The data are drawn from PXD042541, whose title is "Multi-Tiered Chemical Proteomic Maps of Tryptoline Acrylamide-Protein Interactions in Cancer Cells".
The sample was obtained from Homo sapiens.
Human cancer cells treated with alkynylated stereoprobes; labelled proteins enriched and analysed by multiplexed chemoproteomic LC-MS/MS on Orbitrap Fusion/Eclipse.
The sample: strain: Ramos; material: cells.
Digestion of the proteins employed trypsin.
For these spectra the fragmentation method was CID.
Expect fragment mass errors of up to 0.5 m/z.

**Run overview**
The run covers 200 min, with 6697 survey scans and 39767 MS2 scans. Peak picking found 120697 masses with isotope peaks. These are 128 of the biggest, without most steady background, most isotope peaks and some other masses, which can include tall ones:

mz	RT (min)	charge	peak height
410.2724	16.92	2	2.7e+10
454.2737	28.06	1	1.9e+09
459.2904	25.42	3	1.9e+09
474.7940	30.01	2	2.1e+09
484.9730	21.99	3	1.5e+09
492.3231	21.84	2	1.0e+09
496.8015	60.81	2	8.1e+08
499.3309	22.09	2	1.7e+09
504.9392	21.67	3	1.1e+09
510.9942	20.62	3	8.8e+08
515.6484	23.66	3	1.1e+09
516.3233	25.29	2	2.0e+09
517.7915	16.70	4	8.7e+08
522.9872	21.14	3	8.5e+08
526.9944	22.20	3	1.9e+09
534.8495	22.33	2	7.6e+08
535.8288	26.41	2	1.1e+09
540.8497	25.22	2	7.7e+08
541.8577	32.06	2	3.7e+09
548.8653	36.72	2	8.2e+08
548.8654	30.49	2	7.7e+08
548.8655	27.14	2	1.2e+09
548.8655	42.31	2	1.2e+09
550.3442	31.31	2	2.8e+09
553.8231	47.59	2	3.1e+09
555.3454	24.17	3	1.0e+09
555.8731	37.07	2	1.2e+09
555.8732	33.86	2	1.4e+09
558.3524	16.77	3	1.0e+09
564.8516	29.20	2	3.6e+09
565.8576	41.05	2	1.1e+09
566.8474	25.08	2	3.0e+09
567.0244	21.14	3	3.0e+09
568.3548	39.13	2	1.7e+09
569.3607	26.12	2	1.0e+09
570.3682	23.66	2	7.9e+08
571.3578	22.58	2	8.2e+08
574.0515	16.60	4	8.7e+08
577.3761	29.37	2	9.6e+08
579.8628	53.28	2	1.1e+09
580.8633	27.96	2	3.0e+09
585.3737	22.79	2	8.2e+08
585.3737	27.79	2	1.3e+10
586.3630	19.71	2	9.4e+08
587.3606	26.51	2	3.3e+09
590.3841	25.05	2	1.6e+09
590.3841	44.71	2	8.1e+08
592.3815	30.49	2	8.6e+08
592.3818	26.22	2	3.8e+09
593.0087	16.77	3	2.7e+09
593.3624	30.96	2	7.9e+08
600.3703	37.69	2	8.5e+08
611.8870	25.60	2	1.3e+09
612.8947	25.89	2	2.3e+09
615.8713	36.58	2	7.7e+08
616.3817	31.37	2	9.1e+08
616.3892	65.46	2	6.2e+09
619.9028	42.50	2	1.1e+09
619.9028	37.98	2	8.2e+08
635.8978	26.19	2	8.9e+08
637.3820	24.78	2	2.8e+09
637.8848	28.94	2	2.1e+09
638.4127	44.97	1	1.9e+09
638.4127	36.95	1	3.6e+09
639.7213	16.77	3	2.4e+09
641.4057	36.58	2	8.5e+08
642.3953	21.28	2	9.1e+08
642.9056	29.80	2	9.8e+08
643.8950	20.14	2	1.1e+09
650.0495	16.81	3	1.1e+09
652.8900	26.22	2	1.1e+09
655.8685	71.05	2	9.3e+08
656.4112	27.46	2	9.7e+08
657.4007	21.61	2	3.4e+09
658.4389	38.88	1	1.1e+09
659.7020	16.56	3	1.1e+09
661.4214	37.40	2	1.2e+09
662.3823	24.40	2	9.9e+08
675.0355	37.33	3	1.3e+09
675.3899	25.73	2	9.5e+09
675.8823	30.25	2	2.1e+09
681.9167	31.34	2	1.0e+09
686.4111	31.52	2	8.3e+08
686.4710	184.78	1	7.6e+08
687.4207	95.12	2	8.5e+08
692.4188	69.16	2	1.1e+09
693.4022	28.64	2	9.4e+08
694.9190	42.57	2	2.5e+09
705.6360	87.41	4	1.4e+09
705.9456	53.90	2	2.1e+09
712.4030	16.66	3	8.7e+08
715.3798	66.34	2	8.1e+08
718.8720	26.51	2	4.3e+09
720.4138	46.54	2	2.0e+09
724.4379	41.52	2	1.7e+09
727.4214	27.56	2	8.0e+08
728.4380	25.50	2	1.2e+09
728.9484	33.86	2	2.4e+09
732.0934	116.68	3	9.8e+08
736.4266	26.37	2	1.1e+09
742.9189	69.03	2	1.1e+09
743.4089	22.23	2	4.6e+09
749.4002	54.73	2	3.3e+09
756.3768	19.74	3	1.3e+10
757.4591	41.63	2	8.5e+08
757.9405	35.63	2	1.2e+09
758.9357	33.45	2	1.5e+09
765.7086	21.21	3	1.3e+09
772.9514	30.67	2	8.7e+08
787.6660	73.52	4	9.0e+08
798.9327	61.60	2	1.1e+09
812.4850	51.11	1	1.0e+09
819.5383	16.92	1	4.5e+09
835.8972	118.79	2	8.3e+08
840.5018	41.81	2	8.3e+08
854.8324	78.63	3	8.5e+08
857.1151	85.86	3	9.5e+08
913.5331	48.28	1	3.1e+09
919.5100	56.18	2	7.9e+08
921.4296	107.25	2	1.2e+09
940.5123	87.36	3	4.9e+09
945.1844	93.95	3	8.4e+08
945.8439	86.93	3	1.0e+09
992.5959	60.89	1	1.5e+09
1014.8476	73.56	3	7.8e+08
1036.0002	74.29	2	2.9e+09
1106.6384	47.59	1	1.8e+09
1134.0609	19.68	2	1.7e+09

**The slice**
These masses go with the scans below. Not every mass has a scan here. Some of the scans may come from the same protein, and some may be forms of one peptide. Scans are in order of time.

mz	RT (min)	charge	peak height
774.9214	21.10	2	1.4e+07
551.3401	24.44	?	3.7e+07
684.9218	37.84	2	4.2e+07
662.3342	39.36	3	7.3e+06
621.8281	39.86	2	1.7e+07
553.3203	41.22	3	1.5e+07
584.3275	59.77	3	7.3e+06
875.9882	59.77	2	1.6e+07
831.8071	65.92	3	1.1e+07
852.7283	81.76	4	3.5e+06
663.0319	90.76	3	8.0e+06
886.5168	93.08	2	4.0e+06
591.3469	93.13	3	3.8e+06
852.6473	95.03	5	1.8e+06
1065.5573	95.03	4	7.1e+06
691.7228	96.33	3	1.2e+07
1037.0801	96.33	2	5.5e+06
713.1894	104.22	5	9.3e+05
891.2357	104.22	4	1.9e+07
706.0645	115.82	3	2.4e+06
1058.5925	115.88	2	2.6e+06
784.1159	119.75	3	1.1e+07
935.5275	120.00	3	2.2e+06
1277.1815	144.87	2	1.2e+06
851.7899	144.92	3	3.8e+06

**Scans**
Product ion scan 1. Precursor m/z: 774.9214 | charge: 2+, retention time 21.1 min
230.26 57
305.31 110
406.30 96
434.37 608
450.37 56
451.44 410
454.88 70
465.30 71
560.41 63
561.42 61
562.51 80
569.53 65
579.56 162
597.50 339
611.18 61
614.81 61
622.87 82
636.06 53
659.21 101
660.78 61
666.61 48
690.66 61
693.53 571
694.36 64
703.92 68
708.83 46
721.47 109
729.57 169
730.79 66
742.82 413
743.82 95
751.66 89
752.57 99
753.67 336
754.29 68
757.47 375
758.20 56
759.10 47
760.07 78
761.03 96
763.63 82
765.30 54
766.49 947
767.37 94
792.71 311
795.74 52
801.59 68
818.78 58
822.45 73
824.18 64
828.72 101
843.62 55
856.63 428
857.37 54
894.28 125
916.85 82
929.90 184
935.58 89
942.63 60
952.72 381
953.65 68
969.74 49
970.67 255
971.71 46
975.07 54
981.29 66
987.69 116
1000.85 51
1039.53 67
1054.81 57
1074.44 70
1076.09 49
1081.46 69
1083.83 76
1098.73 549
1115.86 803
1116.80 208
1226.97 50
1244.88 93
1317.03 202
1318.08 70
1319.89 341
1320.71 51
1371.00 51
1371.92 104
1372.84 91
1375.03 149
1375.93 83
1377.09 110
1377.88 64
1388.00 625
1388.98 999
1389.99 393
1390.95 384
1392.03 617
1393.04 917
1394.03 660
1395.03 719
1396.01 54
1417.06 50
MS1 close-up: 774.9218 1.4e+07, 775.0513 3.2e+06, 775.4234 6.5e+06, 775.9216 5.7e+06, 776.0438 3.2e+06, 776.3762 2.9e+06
Candidates, best first:
1. (tmtpro)-EYC(cam)VNQK(tmtpro) - 0.99
Matched peaks: y1 at 451.44, y2 at 579.56, y3 at 693.53, y4 at 792.71, y5 at 952.72, y6 at 1115.86, b1 at 434.37, b2 at 597.50, b3 at 757.47, b4 at 856.63, b5 at 970.67, b6 at 1098.73, y2-NH3 at 562.51, y5-NH3 at 935.58, a1 at 406.30, a2 at 569.53, a3 at 729.57, a5 at 942.63, y3 isotope at 694.36, b5 isotope at 971.71, y6 isotope at 1116.80

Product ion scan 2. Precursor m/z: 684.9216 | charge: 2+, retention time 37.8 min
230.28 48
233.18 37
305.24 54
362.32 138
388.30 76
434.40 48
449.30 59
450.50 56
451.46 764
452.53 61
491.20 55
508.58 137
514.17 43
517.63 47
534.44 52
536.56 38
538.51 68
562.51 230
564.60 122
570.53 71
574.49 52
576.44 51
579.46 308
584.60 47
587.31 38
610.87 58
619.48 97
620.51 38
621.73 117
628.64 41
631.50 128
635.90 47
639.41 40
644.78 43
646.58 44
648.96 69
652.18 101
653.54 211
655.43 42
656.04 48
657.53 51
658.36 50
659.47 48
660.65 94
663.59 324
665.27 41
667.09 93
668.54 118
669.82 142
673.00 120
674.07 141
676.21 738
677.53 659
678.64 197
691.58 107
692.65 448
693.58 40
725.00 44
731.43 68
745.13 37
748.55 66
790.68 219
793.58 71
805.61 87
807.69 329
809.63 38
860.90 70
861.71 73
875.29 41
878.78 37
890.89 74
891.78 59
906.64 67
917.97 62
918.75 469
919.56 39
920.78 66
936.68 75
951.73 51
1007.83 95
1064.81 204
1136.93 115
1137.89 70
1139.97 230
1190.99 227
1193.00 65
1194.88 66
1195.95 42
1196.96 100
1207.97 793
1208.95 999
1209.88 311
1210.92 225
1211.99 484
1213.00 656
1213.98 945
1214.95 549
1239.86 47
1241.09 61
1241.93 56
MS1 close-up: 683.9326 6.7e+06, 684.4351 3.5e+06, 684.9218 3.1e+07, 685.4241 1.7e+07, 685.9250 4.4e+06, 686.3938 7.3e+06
Candidates, best first:
1. (tmtpro)-GSLDLQK(tmtpro) - 0.95
Matched peaks: y1 at 451.46, y2 at 579.46, y3 at 692.65, y4 at 807.69, y5 at 920.78, y6 at 1007.83, b1 at 362.32, b3 at 562.51, b4 at 677.53, b5 at 790.68, b6 at 918.75, a3 at 534.44, precursor-H2O 2+ at 676.21, y1 isotope at 452.53, b4 isotope at 678.64, y3 isotope at 693.58, b6 isotope at 919.56

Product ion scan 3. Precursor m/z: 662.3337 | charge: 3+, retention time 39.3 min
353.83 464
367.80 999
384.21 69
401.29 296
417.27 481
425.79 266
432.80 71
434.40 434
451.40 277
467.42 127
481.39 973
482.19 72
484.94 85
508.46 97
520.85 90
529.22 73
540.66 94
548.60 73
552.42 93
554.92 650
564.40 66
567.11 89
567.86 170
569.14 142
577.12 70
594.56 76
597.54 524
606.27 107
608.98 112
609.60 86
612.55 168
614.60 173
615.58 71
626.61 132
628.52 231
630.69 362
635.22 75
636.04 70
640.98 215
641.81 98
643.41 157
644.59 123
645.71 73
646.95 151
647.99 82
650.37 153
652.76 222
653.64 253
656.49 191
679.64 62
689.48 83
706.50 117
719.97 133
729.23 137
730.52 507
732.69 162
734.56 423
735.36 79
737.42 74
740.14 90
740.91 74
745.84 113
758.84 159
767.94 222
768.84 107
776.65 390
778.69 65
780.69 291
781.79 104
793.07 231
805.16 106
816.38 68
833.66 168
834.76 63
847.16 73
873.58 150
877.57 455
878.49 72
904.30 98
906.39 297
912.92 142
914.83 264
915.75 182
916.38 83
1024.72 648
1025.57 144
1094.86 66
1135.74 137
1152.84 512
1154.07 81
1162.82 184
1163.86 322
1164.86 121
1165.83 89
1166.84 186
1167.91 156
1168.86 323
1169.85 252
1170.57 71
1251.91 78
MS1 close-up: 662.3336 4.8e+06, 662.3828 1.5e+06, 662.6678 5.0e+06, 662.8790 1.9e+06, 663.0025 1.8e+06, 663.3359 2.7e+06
Candidates, best first:
1. (tmtpro)-EYHVQFFSNQPER - 0.99
Matched peaks: y3 at 401.29, y5 at 643.41, y6 at 730.52, y7 at 877.57, y8 at 1024.72, y9 at 1152.84, y9 2+ at 577.12, y10 at 1251.91, y10 2+ at 626.61, y12 2+ at 776.65, b1 at 434.40, b2 at 597.54, b3 at 734.56, b3 2+ at 367.80, b4 at 833.66, b4 2+ at 417.27, b5 2+ at 481.39, b6 2+ at 554.92, b7 2+ at 628.52, b9 2+ at 729.23, b10 2+ at 793.07, b12 2+ at 906.39, a3 at 706.50, precursor-H2O 3+ at 656.49, b3 isotope at 735.36, b4 isotope at 834.76, y7 isotope at 878.49, y8 isotope at 1025.57

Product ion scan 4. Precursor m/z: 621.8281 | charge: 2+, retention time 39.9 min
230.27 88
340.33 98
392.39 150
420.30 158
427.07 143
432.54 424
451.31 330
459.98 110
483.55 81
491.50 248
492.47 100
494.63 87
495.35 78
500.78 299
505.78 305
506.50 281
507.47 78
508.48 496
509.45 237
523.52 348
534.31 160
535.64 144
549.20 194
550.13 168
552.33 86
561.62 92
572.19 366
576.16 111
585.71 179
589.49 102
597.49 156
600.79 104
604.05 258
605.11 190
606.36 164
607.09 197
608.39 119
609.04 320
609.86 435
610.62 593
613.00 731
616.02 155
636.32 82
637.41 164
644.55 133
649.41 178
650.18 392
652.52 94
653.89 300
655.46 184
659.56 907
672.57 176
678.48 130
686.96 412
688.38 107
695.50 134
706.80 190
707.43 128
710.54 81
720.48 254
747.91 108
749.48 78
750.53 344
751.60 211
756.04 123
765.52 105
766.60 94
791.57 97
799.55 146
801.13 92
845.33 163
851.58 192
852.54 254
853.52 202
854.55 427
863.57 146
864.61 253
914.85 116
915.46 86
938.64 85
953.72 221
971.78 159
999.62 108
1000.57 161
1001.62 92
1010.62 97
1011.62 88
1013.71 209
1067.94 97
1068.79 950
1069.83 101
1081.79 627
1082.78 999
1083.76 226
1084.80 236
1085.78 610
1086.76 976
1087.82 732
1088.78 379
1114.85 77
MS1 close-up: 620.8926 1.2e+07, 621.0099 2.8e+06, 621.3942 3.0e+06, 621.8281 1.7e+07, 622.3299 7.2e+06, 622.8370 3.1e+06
Candidates, best first:
1. (tmtpro)-SMPSFVDR - 0.90
Matched peaks: y6 at 720.48, y7 at 851.58, b1 at 392.39, b2 at 523.52, b4 at 707.43, b5 at 854.55, b6 at 953.72, b7 at 1068.79, a2 at 495.35, precursor-H2O 2+ at 613.00, b7 isotope at 1069.83

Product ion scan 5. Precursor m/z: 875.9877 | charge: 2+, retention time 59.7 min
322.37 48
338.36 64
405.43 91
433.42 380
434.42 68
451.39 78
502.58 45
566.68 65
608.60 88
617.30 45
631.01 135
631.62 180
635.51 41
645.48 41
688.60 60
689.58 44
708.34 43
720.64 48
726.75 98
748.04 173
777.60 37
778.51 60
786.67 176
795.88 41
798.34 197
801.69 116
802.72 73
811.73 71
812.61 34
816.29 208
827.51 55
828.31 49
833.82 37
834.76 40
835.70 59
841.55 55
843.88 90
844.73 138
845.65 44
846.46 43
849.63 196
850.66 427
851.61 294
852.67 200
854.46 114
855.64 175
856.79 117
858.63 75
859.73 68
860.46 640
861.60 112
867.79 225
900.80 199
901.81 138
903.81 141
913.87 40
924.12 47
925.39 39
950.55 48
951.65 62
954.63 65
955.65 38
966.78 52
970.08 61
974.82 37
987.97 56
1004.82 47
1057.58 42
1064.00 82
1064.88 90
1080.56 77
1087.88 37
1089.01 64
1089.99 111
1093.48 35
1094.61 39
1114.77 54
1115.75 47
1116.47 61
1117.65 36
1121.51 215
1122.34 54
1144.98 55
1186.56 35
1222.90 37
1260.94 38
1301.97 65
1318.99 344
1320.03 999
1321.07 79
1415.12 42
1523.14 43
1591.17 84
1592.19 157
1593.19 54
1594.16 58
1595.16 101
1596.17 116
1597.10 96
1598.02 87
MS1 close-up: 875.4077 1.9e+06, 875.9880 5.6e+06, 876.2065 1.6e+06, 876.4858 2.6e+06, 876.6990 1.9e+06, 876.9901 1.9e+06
Candidates, best first:
1. (tmtpro)-QPSALVPSVTEYR - 0.95
Matched peaks: y2 at 338.36, y7 at 851.61, y12 at 1318.99, b1 at 433.42, b4 at 688.60, b5 at 801.69, b6 at 900.80, a1 at 405.43, a2 at 502.58, b1 isotope at 434.42, b5 isotope at 802.72, y7 isotope at 852.67, b6 isotope at 901.81

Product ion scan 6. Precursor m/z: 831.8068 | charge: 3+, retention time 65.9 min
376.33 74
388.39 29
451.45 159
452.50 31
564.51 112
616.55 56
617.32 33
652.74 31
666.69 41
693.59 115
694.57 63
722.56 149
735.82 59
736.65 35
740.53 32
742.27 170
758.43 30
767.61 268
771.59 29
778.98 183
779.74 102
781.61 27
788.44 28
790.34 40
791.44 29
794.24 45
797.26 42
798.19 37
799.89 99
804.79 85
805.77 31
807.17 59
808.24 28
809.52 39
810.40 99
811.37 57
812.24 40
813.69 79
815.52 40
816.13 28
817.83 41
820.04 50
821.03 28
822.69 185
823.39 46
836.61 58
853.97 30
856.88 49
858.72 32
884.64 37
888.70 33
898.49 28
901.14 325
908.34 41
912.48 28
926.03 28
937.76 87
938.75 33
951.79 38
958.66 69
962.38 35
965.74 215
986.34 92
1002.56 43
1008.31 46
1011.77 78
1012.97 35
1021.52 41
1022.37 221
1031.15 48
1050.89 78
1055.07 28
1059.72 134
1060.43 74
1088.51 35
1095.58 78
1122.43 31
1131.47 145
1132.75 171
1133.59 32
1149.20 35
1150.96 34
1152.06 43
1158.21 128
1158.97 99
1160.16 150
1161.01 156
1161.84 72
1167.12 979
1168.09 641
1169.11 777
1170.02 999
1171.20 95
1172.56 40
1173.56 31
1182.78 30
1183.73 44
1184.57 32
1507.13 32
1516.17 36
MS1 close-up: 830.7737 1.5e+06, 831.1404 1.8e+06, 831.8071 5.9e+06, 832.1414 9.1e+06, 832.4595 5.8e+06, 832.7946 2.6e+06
Candidates, best first:
1. (tmtpro)-AFGNSTEK(tmtpro)LDEELK(tmtpro) - 0.99
Matched peaks: y1 at 451.45, y2 at 564.51, y3 at 693.59, y4 at 822.69, y5 at 937.76, y7 2+ at 742.27, y12 2+ at 986.34, y13 2+ at 1059.72, b1 at 376.33, b5 at 781.61, b8 2+ at 722.56, b9 2+ at 778.98, b10 2+ at 836.61, b12 2+ at 965.74, b13 2+ at 1022.37, y1 isotope at 452.50, y5 isotope at 938.75

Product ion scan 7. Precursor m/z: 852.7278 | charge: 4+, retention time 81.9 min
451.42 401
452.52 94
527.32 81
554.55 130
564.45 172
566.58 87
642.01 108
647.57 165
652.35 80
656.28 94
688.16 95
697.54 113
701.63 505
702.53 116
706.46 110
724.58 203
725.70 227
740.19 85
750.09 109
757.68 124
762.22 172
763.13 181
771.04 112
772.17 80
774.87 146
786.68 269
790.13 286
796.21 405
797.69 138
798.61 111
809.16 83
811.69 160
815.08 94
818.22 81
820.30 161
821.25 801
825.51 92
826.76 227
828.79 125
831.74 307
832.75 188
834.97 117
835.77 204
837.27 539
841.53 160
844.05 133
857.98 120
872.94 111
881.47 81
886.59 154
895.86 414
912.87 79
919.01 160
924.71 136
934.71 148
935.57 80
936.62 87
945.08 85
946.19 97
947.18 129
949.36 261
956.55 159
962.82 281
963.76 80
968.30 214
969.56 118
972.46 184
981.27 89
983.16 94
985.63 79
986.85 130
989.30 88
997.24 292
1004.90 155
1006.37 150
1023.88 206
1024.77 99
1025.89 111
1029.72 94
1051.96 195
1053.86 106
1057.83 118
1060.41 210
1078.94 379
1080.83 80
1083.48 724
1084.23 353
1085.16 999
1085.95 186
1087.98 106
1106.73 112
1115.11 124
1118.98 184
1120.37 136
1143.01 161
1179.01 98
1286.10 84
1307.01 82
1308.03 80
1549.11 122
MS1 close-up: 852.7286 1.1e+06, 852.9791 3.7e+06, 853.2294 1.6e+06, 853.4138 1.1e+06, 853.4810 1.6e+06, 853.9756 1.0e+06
Candidates, best first:
1. (tmtpro)-DK(tmtpro)AEEETEEK(tmtpro)PSVWLC(cam)LK(tmtpro) - 0.99
Matched peaks: y1 at 451.42, y2 at 564.45, y3 at 724.58, y5 at 1023.88, y8 at 1307.01, y10 2+ at 934.71, y14 2+ at 1179.01, b8 2+ at 771.04, b9 2+ at 835.77, b10 2+ at 1051.96, b10 3+ at 701.63, b13 3+ at 796.21, b7 2+ or y3-H2O at 706.46, b15 3+ or a3 at 895.86, y1 isotope at 452.52, y5 isotope at 1024.77, y8 isotope at 1308.03

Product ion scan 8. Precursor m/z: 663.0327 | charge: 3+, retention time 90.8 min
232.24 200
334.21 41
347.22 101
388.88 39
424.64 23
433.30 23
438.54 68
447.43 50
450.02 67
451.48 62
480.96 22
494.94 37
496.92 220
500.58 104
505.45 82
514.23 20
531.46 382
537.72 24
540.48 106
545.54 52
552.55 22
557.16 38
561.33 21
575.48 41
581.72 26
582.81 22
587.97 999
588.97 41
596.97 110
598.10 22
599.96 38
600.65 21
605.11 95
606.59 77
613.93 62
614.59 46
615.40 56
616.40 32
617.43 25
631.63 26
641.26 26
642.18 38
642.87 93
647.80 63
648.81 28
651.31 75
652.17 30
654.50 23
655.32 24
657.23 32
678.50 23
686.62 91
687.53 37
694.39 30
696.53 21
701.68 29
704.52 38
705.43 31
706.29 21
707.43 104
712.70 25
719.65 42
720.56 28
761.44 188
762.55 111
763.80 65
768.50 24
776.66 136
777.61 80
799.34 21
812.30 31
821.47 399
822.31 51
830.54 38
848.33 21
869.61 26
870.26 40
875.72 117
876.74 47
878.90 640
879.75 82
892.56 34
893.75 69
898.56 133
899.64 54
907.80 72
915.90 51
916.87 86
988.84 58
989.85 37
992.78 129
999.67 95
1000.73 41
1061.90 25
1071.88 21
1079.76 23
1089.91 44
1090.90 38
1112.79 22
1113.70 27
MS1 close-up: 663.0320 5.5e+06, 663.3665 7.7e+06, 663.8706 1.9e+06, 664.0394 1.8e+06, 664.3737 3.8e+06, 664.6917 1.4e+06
Candidates, best first:
1. (tmtpro)-STLLGVLTHGELDN(deam)GR - 0.95
Matched peaks: y2 at 232.24, y3 at 347.22, y5 at 575.48, y6 at 704.52, y7 at 761.44, y8 at 898.56, y9 at 999.67, y9 2+ at 500.58, b4 at 719.65, b5 at 776.66, b6 at 875.72, b7 at 988.84, b8 at 1089.91, b10 2+ at 642.87, b14 2+ at 878.90, b9-H2O 2+ at 605.11, y7 isotope at 762.55, b5 isotope at 777.61, b6 isotope at 876.74, y8 isotope at 899.64, b7 isotope at 989.85, y9 isotope at 1000.73, b8 isotope at 1090.90

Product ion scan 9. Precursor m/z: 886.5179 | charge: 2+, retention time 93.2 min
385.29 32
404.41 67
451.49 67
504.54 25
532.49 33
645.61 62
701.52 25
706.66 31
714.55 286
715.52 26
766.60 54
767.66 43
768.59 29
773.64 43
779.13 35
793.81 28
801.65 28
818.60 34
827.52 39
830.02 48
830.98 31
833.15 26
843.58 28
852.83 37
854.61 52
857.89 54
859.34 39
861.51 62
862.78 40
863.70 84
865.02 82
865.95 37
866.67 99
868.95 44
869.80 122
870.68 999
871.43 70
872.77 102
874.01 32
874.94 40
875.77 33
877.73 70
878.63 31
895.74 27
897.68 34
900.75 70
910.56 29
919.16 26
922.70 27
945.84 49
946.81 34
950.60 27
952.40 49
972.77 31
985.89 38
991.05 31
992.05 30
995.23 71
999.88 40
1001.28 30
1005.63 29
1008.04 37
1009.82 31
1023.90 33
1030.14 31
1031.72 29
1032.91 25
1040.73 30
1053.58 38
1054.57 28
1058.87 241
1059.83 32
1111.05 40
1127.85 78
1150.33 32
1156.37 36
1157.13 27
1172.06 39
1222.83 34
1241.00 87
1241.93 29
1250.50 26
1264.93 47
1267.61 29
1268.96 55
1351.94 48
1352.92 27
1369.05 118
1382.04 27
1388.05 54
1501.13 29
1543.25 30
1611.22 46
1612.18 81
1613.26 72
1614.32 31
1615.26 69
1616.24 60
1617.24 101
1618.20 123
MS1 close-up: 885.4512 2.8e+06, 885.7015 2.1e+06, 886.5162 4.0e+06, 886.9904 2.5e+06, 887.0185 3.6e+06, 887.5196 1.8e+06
Candidates, best first:
1. (tmtpro)-VQIQVADLSEIPR - 0.99
Matched peaks: y6 at 714.55, y8 at 900.75, y9 at 999.88, y10 at 1127.85, y11 at 1241.00, y12 at 1369.05, b1 at 404.41, b2 at 532.49, b3 at 645.61, b4 at 773.64, b5 at 872.77, b7 at 1058.87, b8 at 1172.06, b10 at 1388.05, b11 at 1501.13, y11-H2O at 1222.83, y12-NH3 at 1351.94, b7-H2O at 1040.73, a2 at 504.54, y6 isotope at 715.52, b7 isotope at 1059.83, y12-NH3 isotope at 1352.92

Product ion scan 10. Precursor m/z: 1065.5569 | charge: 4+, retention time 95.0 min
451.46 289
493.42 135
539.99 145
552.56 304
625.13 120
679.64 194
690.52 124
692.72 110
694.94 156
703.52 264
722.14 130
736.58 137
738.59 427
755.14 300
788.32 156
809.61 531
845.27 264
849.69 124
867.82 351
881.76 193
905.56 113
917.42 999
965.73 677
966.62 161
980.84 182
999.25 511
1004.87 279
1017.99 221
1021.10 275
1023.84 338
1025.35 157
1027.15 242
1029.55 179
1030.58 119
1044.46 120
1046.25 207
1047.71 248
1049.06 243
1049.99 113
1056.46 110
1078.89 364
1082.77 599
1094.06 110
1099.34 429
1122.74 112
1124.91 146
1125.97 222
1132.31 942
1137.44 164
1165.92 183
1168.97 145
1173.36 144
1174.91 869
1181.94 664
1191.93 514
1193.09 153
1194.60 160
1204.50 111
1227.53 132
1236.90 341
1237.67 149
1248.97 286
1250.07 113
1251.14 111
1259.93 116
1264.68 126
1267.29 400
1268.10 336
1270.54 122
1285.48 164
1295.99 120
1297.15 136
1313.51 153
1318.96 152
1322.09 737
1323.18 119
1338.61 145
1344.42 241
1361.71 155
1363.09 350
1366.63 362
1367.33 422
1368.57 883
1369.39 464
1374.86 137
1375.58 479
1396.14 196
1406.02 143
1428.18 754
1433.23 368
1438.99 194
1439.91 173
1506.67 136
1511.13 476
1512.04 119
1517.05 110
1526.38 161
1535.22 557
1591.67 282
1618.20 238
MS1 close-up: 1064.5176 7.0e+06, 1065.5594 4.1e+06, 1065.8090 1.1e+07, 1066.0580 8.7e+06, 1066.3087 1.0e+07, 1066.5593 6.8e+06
Candidates, best first:
1. (tmtpro)-TSSVGNDILGFDSEGNVVNK(tmtpro)PDSHGGSLEWTK(tmtpro) - 0.99
Matched peaks: y1 at 451.46, y3 at 738.59, y4 at 867.82, y5 at 980.84, y7 at 1124.91, y8 at 1181.94, y9 at 1318.96, y10 at 1406.02, y12 at 1618.20, y18 2+ at 1267.29, y20 2+ at 1375.58, y20 3+ at 917.42, y21 2+ at 1433.23, y22 2+ at 1506.67, y23 2+ at 1535.22, y23 3+ at 1023.84, y24 2+ at 1591.67, y25 3+ at 1099.34, b2 at 493.42, b4 at 679.64, b5 at 736.58, b7 at 965.73, b8 at 1078.89, b9 at 1191.93, b10 at 1248.97, b11 at 1396.14, b12 at 1511.13, b17 2+ at 999.25, b20 2+ at 1322.09, b22 2+ at 1428.18, b30 3+ at 1236.90, y4-H2O at 849.69, y2 or a3 at 552.56, b29 3+ or b9-NH3 at 1174.91, b7 isotope at 966.62, b9 isotope at 1193.09, b10 isotope at 1250.07, b12 isotope at 1512.04

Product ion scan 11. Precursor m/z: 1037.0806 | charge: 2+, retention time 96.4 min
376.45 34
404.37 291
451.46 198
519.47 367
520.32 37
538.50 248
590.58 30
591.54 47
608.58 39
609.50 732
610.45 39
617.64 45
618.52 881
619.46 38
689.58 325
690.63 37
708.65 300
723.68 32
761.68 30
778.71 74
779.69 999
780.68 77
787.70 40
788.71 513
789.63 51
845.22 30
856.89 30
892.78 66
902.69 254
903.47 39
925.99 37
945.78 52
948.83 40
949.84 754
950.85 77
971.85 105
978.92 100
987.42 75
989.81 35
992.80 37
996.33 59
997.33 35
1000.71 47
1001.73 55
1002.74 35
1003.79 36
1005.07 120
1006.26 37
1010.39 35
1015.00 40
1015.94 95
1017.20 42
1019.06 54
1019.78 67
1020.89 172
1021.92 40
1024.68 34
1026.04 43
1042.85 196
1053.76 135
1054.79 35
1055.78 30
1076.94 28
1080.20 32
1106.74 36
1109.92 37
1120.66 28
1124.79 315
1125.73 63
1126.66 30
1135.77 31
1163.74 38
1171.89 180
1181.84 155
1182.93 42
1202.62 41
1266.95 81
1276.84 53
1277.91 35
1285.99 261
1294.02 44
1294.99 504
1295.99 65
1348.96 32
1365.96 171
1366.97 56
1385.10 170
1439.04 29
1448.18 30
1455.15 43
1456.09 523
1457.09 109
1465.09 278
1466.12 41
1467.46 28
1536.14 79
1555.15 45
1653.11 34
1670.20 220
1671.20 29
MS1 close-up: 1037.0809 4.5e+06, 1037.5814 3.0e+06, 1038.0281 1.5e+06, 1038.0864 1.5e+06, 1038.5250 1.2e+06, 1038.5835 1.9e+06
Candidates, best first:
1. (tmtpro)-VDVAVNC(triox)AGIAVASK(tmtpro) - 0.90
Matched peaks: y1 at 451.46, y2 at 538.50, y3 at 609.50, y4 at 708.65, y5 at 779.69, y6 at 892.78, y7 at 949.84, y8 at 1020.89, y9 at 1171.89, y10 at 1285.99, y11 at 1385.10, y12 at 1456.09, y13 at 1555.15, y14 at 1670.20, b1 at 404.37, b2 at 519.47, b3 at 618.52, b4 at 689.58, b5 at 788.71, b6 at 902.69, b7 at 1053.76, b8 at 1124.79, b9 at 1181.84, b10 at 1294.99, b11 at 1365.96, b12 at 1465.09, b13 at 1536.14, y5-H2O at 761.68, y8-NH3 at 1003.79, y12-NH3 at 1439.04, y14-NH3 at 1653.11, b8-H2O at 1106.74, b9-H2O at 1163.74, b10-H2O at 1276.84, b11-NH3 at 1348.96, a1 at 376.45, a3 at 590.58, a10 at 1266.95, b2 isotope at 520.32, y3 isotope at 610.45, b3 isotope at 619.46, y5 isotope at 780.68, b5 isotope at 789.63, y7 isotope at 950.85, y8 isotope at 1021.92, b7 isotope at 1054.79, b8 isotope at 1125.73, b9 isotope at 1182.93, b10 isotope at 1295.99, y12 isotope at 1457.09, b12 isotope at 1466.12, y14 isotope at 1671.20

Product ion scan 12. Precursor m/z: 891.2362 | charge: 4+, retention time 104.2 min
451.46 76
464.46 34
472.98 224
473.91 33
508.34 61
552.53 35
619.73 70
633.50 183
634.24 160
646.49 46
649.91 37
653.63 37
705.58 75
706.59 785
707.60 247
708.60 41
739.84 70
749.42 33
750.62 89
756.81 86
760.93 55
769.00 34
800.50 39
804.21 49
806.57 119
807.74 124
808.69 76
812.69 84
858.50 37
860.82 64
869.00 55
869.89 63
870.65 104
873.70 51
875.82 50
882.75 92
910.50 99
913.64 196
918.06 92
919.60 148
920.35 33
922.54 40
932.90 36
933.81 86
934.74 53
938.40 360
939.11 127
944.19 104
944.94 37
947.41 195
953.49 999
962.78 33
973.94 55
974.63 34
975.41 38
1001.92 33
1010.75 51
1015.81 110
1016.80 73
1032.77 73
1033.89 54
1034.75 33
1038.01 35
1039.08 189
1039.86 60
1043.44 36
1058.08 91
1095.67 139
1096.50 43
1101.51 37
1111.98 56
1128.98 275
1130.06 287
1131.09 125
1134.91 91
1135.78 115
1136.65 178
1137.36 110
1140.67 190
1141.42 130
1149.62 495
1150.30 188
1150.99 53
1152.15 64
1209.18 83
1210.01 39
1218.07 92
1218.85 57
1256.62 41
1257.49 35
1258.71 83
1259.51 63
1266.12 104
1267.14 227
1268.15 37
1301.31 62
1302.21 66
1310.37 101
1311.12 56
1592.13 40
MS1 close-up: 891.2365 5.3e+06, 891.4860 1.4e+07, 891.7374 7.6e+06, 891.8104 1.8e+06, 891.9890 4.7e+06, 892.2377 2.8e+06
Candidates, best first:
1. (tmtpro)-NLNLNAALHPDEINIEILNDSHTPGTK(tmtpro) - 0.99
Matched peaks: y1 at 451.46, y2 at 552.53, y4 at 706.59, y5 at 807.74, y19 2+ at 1218.07, b3 at 646.49, b5 at 873.70, b7 at 1015.81, b8 at 1128.98, b9 2+ at 633.50, b13 2+ at 860.82, b22 3+ at 919.60, y6 2+ or b6 2+ at 472.98, y4 isotope at 707.60, b7 isotope at 1016.80

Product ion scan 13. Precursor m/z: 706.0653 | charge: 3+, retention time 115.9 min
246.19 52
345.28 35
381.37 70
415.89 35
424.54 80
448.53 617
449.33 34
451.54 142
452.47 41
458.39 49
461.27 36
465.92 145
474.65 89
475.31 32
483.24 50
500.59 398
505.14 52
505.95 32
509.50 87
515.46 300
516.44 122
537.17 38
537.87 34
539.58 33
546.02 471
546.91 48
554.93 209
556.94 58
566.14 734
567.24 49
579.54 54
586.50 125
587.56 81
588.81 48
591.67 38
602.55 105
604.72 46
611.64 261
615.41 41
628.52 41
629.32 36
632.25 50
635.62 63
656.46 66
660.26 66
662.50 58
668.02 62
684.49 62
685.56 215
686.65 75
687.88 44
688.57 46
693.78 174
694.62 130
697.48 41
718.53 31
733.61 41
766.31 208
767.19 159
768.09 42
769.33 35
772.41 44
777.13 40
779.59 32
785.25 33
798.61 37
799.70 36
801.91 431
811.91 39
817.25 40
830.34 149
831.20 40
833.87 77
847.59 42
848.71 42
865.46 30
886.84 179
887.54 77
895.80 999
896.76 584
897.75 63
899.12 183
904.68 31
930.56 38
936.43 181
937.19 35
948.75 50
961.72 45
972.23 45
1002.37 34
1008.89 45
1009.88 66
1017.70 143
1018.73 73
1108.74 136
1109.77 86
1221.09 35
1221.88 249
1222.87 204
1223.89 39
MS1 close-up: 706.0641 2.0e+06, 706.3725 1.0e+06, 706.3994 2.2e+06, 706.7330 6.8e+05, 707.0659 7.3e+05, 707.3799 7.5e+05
Candidates, best first:
1. (tmtpro)-LGENETC(cam)IPIVAGIVAR - 0.99
Matched peaks: y2 at 246.19, y3 at 345.28, y5 at 515.46, y6 at 586.50, y7 at 685.56, y8 at 798.61, y9 at 895.80, y9 2+ at 448.53, y10 at 1008.89, y10 2+ at 505.14, y12 2+ at 635.62, b4 at 718.53, b5 at 847.59, b5 2+ at 424.54, b6 at 948.75, b7 at 1108.74, b7 2+ at 554.93, b8 at 1221.88, b8 2+ at 611.64, b11 2+ at 766.31, b12 2+ at 801.91, b13 2+ at 830.34, b14 2+ at 886.84, b15 2+ at 936.43, b8-H2O 2+ at 602.55, y5 isotope at 516.44, y7 isotope at 686.65, y9 isotope at 896.76, b7 isotope at 1109.77, b8 isotope at 1222.87

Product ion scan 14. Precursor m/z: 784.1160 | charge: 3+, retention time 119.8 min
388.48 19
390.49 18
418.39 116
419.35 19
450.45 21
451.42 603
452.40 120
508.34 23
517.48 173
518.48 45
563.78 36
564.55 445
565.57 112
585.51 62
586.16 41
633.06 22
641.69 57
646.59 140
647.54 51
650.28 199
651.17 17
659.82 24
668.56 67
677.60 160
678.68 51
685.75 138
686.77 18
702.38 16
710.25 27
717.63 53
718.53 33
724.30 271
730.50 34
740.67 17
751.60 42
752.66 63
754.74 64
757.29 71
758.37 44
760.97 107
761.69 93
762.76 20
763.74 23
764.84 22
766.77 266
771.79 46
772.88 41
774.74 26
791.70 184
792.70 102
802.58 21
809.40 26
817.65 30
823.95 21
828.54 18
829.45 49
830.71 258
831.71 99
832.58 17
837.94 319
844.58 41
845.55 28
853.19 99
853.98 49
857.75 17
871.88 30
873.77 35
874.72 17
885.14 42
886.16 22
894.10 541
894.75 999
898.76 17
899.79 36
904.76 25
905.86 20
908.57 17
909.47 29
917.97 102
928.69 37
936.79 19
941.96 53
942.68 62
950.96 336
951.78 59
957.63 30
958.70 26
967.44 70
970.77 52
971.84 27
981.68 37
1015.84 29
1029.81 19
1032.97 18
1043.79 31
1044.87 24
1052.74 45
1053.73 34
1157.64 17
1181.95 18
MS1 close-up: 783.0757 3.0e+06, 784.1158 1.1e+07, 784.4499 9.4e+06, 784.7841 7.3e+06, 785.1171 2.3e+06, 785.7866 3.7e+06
Candidates, best first:
1. (tmtpro)-LVEALC(triox)AEHQINLIK(tmtpro) - 0.90
Matched peaks: y1 at 451.42, y2 at 564.55, y3 at 677.60, y4 at 791.70, y5 at 904.76, y7 2+ at 585.51, y8 2+ at 650.28, y9 2+ at 685.75, y10 2+ at 760.97, y11 2+ at 817.65, y12 2+ at 853.19, y13 2+ at 917.97, b1 at 418.39, b2 at 517.48, b3 at 646.59, b4 at 717.63, b5 at 830.71, b6 at 981.68, b7 at 1052.74, b10 2+ at 724.30, b13 2+ at 894.10, b14 2+ at 950.96, b1 isotope at 419.35, y1 isotope at 452.40, b2 isotope at 518.48, y2 isotope at 565.57, b3 isotope at 647.54, y3 isotope at 678.68, y4 isotope at 792.70, b5 isotope at 831.71, b7 isotope at 1053.73

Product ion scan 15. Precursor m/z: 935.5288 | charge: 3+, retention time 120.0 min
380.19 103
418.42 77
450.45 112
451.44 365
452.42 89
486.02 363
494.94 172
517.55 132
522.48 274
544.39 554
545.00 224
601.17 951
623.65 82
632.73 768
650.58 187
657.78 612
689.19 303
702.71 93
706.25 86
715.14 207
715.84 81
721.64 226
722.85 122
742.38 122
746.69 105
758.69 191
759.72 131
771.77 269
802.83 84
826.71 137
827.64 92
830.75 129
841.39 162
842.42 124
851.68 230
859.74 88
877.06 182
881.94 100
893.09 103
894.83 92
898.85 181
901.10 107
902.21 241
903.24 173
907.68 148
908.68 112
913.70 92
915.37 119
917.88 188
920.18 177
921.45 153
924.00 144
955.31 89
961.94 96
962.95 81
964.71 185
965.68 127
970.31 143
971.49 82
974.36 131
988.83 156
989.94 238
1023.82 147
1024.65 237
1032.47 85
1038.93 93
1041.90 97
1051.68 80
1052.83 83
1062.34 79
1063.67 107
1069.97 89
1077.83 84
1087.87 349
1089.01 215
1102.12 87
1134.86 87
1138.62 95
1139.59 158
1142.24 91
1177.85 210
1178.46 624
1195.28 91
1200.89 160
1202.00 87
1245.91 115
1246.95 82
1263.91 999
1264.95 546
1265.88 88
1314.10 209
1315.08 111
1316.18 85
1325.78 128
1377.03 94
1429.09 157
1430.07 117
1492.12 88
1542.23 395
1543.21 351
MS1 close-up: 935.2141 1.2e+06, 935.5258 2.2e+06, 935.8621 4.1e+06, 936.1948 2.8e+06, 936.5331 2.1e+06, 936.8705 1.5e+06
Candidates, best first:
1. (tmtpro)-LVGQGASAVLLDLPN(deam)SGGEAQAK(tmtpro) - 0.55
2. (tmtpro)-LVGQGASAVLLDLPNSGGEAQ(deam)AK(tmtpro) - 0.35
Same sequence; the site is what is uncertain.
Matched peaks, assuming the first: y1 at 451.44, y2 at 522.48, y3 at 650.58, y4 at 721.64, y6 at 907.68, y7 at 964.71, y8 at 1051.68, y10 at 1263.91, y11 at 1377.03, y11 2+ at 689.19, y12 at 1492.12, y12 2+ at 746.69, y14 2+ at 859.74, y18 2+ at 1023.82, b1 at 418.42, b2 at 517.55, b4 at 702.71, b6 at 830.75, b7 at 917.88, b8 at 988.83, b9 at 1087.87, b10 at 1200.89, b10 2+ at 601.17, b11 at 1314.10, b11 2+ at 657.78, b12 at 1429.09, b12 2+ at 715.14, b13 at 1542.23, b13 2+ at 771.77, b16 2+ at 921.45, b21 2+ at 1142.24, b22 2+ at 1177.85, y10 2+ or y3-H2O at 632.73, y1 isotope at 452.42, y7 isotope at 965.68, b9 isotope at 1089.01, b10 isotope at 1202.00, y10 isotope at 1264.95, b11 isotope at 1315.08, b12 isotope at 1430.07, b13 isotope at 1543.21

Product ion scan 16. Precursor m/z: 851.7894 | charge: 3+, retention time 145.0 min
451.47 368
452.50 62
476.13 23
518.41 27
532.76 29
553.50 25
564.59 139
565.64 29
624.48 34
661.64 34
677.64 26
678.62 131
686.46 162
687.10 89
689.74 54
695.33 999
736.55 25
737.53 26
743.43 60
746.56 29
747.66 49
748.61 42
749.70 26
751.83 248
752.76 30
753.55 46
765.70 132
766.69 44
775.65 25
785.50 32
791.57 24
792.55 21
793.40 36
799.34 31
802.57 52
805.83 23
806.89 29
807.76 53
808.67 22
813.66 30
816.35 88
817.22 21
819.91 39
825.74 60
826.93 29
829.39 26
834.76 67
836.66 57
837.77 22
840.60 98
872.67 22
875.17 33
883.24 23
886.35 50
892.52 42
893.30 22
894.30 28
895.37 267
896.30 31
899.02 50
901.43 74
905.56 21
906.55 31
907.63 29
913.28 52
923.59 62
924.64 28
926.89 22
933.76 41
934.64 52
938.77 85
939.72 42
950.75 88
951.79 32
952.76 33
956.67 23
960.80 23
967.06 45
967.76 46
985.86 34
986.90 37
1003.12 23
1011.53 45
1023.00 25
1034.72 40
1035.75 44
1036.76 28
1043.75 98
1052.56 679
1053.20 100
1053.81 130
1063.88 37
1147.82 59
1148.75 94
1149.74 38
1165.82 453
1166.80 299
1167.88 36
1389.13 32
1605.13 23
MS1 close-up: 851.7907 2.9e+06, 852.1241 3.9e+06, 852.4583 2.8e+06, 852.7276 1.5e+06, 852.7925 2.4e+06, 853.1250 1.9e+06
Candidates, best first:
1. QQFEGYGLEIPDILNASNLK(tmtpro) - 0.99
Matched peaks: y1 at 451.47, y2 at 564.59, y3 at 678.62, y4 at 765.70, y5 at 836.66, y6 at 950.75, y7 at 1063.88, y10 2+ at 695.33, y11 2+ at 751.83, y12 2+ at 816.35, y13 2+ at 872.67, b6 at 753.55, b8 at 923.59, b10 at 1165.82, b14 2+ at 802.57, b16 2+ at 895.37, b17 2+ at 938.77, y4-H2O at 747.66, b8-H2O at 905.56, b8-NH3 at 906.55, b10-NH3 or y18 2+ at 1148.75, y1 isotope at 452.50, y2 isotope at 565.64, y4 isotope at 766.69, y5 isotope at 837.77, b8 isotope at 924.64, y6 isotope at 951.79, b10 isotope at 1166.80

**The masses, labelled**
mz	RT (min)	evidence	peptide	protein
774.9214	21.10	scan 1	(tmtpro)-EYC(cam)VNQK(tmtpro)	USP16
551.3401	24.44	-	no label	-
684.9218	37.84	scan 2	(tmtpro)-GSLDLQK(tmtpro)	NSD3 (or a close relative)
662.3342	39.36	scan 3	(tmtpro)-EYHVQFFSNQPER	NSD3
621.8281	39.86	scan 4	(tmtpro)-SMPSFVDR	USP16
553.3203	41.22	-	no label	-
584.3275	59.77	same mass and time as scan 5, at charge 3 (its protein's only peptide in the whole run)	(tmtpro)-QPSALVPSVTEYR	MYBL2 (rests on one peptide)
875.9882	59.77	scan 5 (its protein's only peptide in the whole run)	(tmtpro)-QPSALVPSVTEYR	MYBL2 (rests on one peptide)
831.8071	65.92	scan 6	(tmtpro)-AFGNSTEK(tmtpro)LDEELK(tmtpro)	USP16
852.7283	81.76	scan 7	(tmtpro)-DK(tmtpro)AEEETEEK(tmtpro)PSVWLC(cam)LK(tmtpro)	USP16
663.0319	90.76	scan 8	(tmtpro)-STLLGVLTHGELDN(deam)GR	GTPBP1
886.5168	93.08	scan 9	(tmtpro)-VQIQVADLSEIPR	NSD3
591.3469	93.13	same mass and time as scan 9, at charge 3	(tmtpro)-VQIQVADLSEIPR	NSD3
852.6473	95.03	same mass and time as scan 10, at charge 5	(tmtpro)-TSSVGNDILGFDSEGNVVNK(tmtpro)PDSHGGSLEWTK(tmtpro)	GTPBP1
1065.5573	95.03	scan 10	(tmtpro)-TSSVGNDILGFDSEGNVVNK(tmtpro)PDSHGGSLEWTK(tmtpro)	GTPBP1
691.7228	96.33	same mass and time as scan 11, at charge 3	(tmtpro)-VDVAVNC(triox)AGIAVASK(tmtpro)	HSD17B10
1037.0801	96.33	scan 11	(tmtpro)-VDVAVNC(triox)AGIAVASK(tmtpro)	HSD17B10
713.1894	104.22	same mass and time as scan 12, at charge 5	(tmtpro)-NLNLNAALHPDEINIEILNDSHTPGTK(tmtpro)	USP16
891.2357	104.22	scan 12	(tmtpro)-NLNLNAALHPDEINIEILNDSHTPGTK(tmtpro)	USP16
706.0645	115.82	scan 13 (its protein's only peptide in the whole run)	(tmtpro)-LGENETC(cam)IPIVAGIVAR	SLC25A40 (rests on one peptide)
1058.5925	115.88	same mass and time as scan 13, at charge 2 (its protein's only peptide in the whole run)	(tmtpro)-LGENETC(cam)IPIVAGIVAR	SLC25A40 (rests on one peptide)
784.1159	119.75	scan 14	(tmtpro)-LVEALC(triox)AEHQINLIK(tmtpro)	RPS12
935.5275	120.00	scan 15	(tmtpro)-LVGQGASAVLLDLPN(deam)SGGEAQAK(tmtpro) (site uncertain)	HSD17B10
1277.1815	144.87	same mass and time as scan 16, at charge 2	QQFEGYGLEIPDILNASNLK(tmtpro)	TMA16
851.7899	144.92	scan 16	QQFEGYGLEIPDILNASNLK(tmtpro)	TMA16

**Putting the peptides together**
- Scans 1, 4, 6, 7 and 12: 5 peptides of Ubiquitin carboxyl-terminal hydrolase 16 (USP16, Q9Y5T5). These scans cover residues 59-76, 326-339, 350-357, 507-513 and 578-604 of its 823 residues.
- Scans 2, 3 and 9: 3 peptides of Histone-lysine N-methyltransferase NSD3 (NSD3, Q9BZ95). These scans cover residues 307-319, 488-494 and 1085-1097 of its 1437 residues. 1 of the peptides could also come from a close relative.
- Scans 8 and 10: 2 peptides of GTP-binding protein 1 (GTPBP1, O00178). These scans cover residues 174-189 and 208-239 of its 669 residues.
- Scans 11 and 15: 2 peptides of 3-hydroxyacyl-CoA dehydrogenase type-2 (HSD17B10, Q99714). These scans cover residues 30-52 and 85-99 of its 261 residues.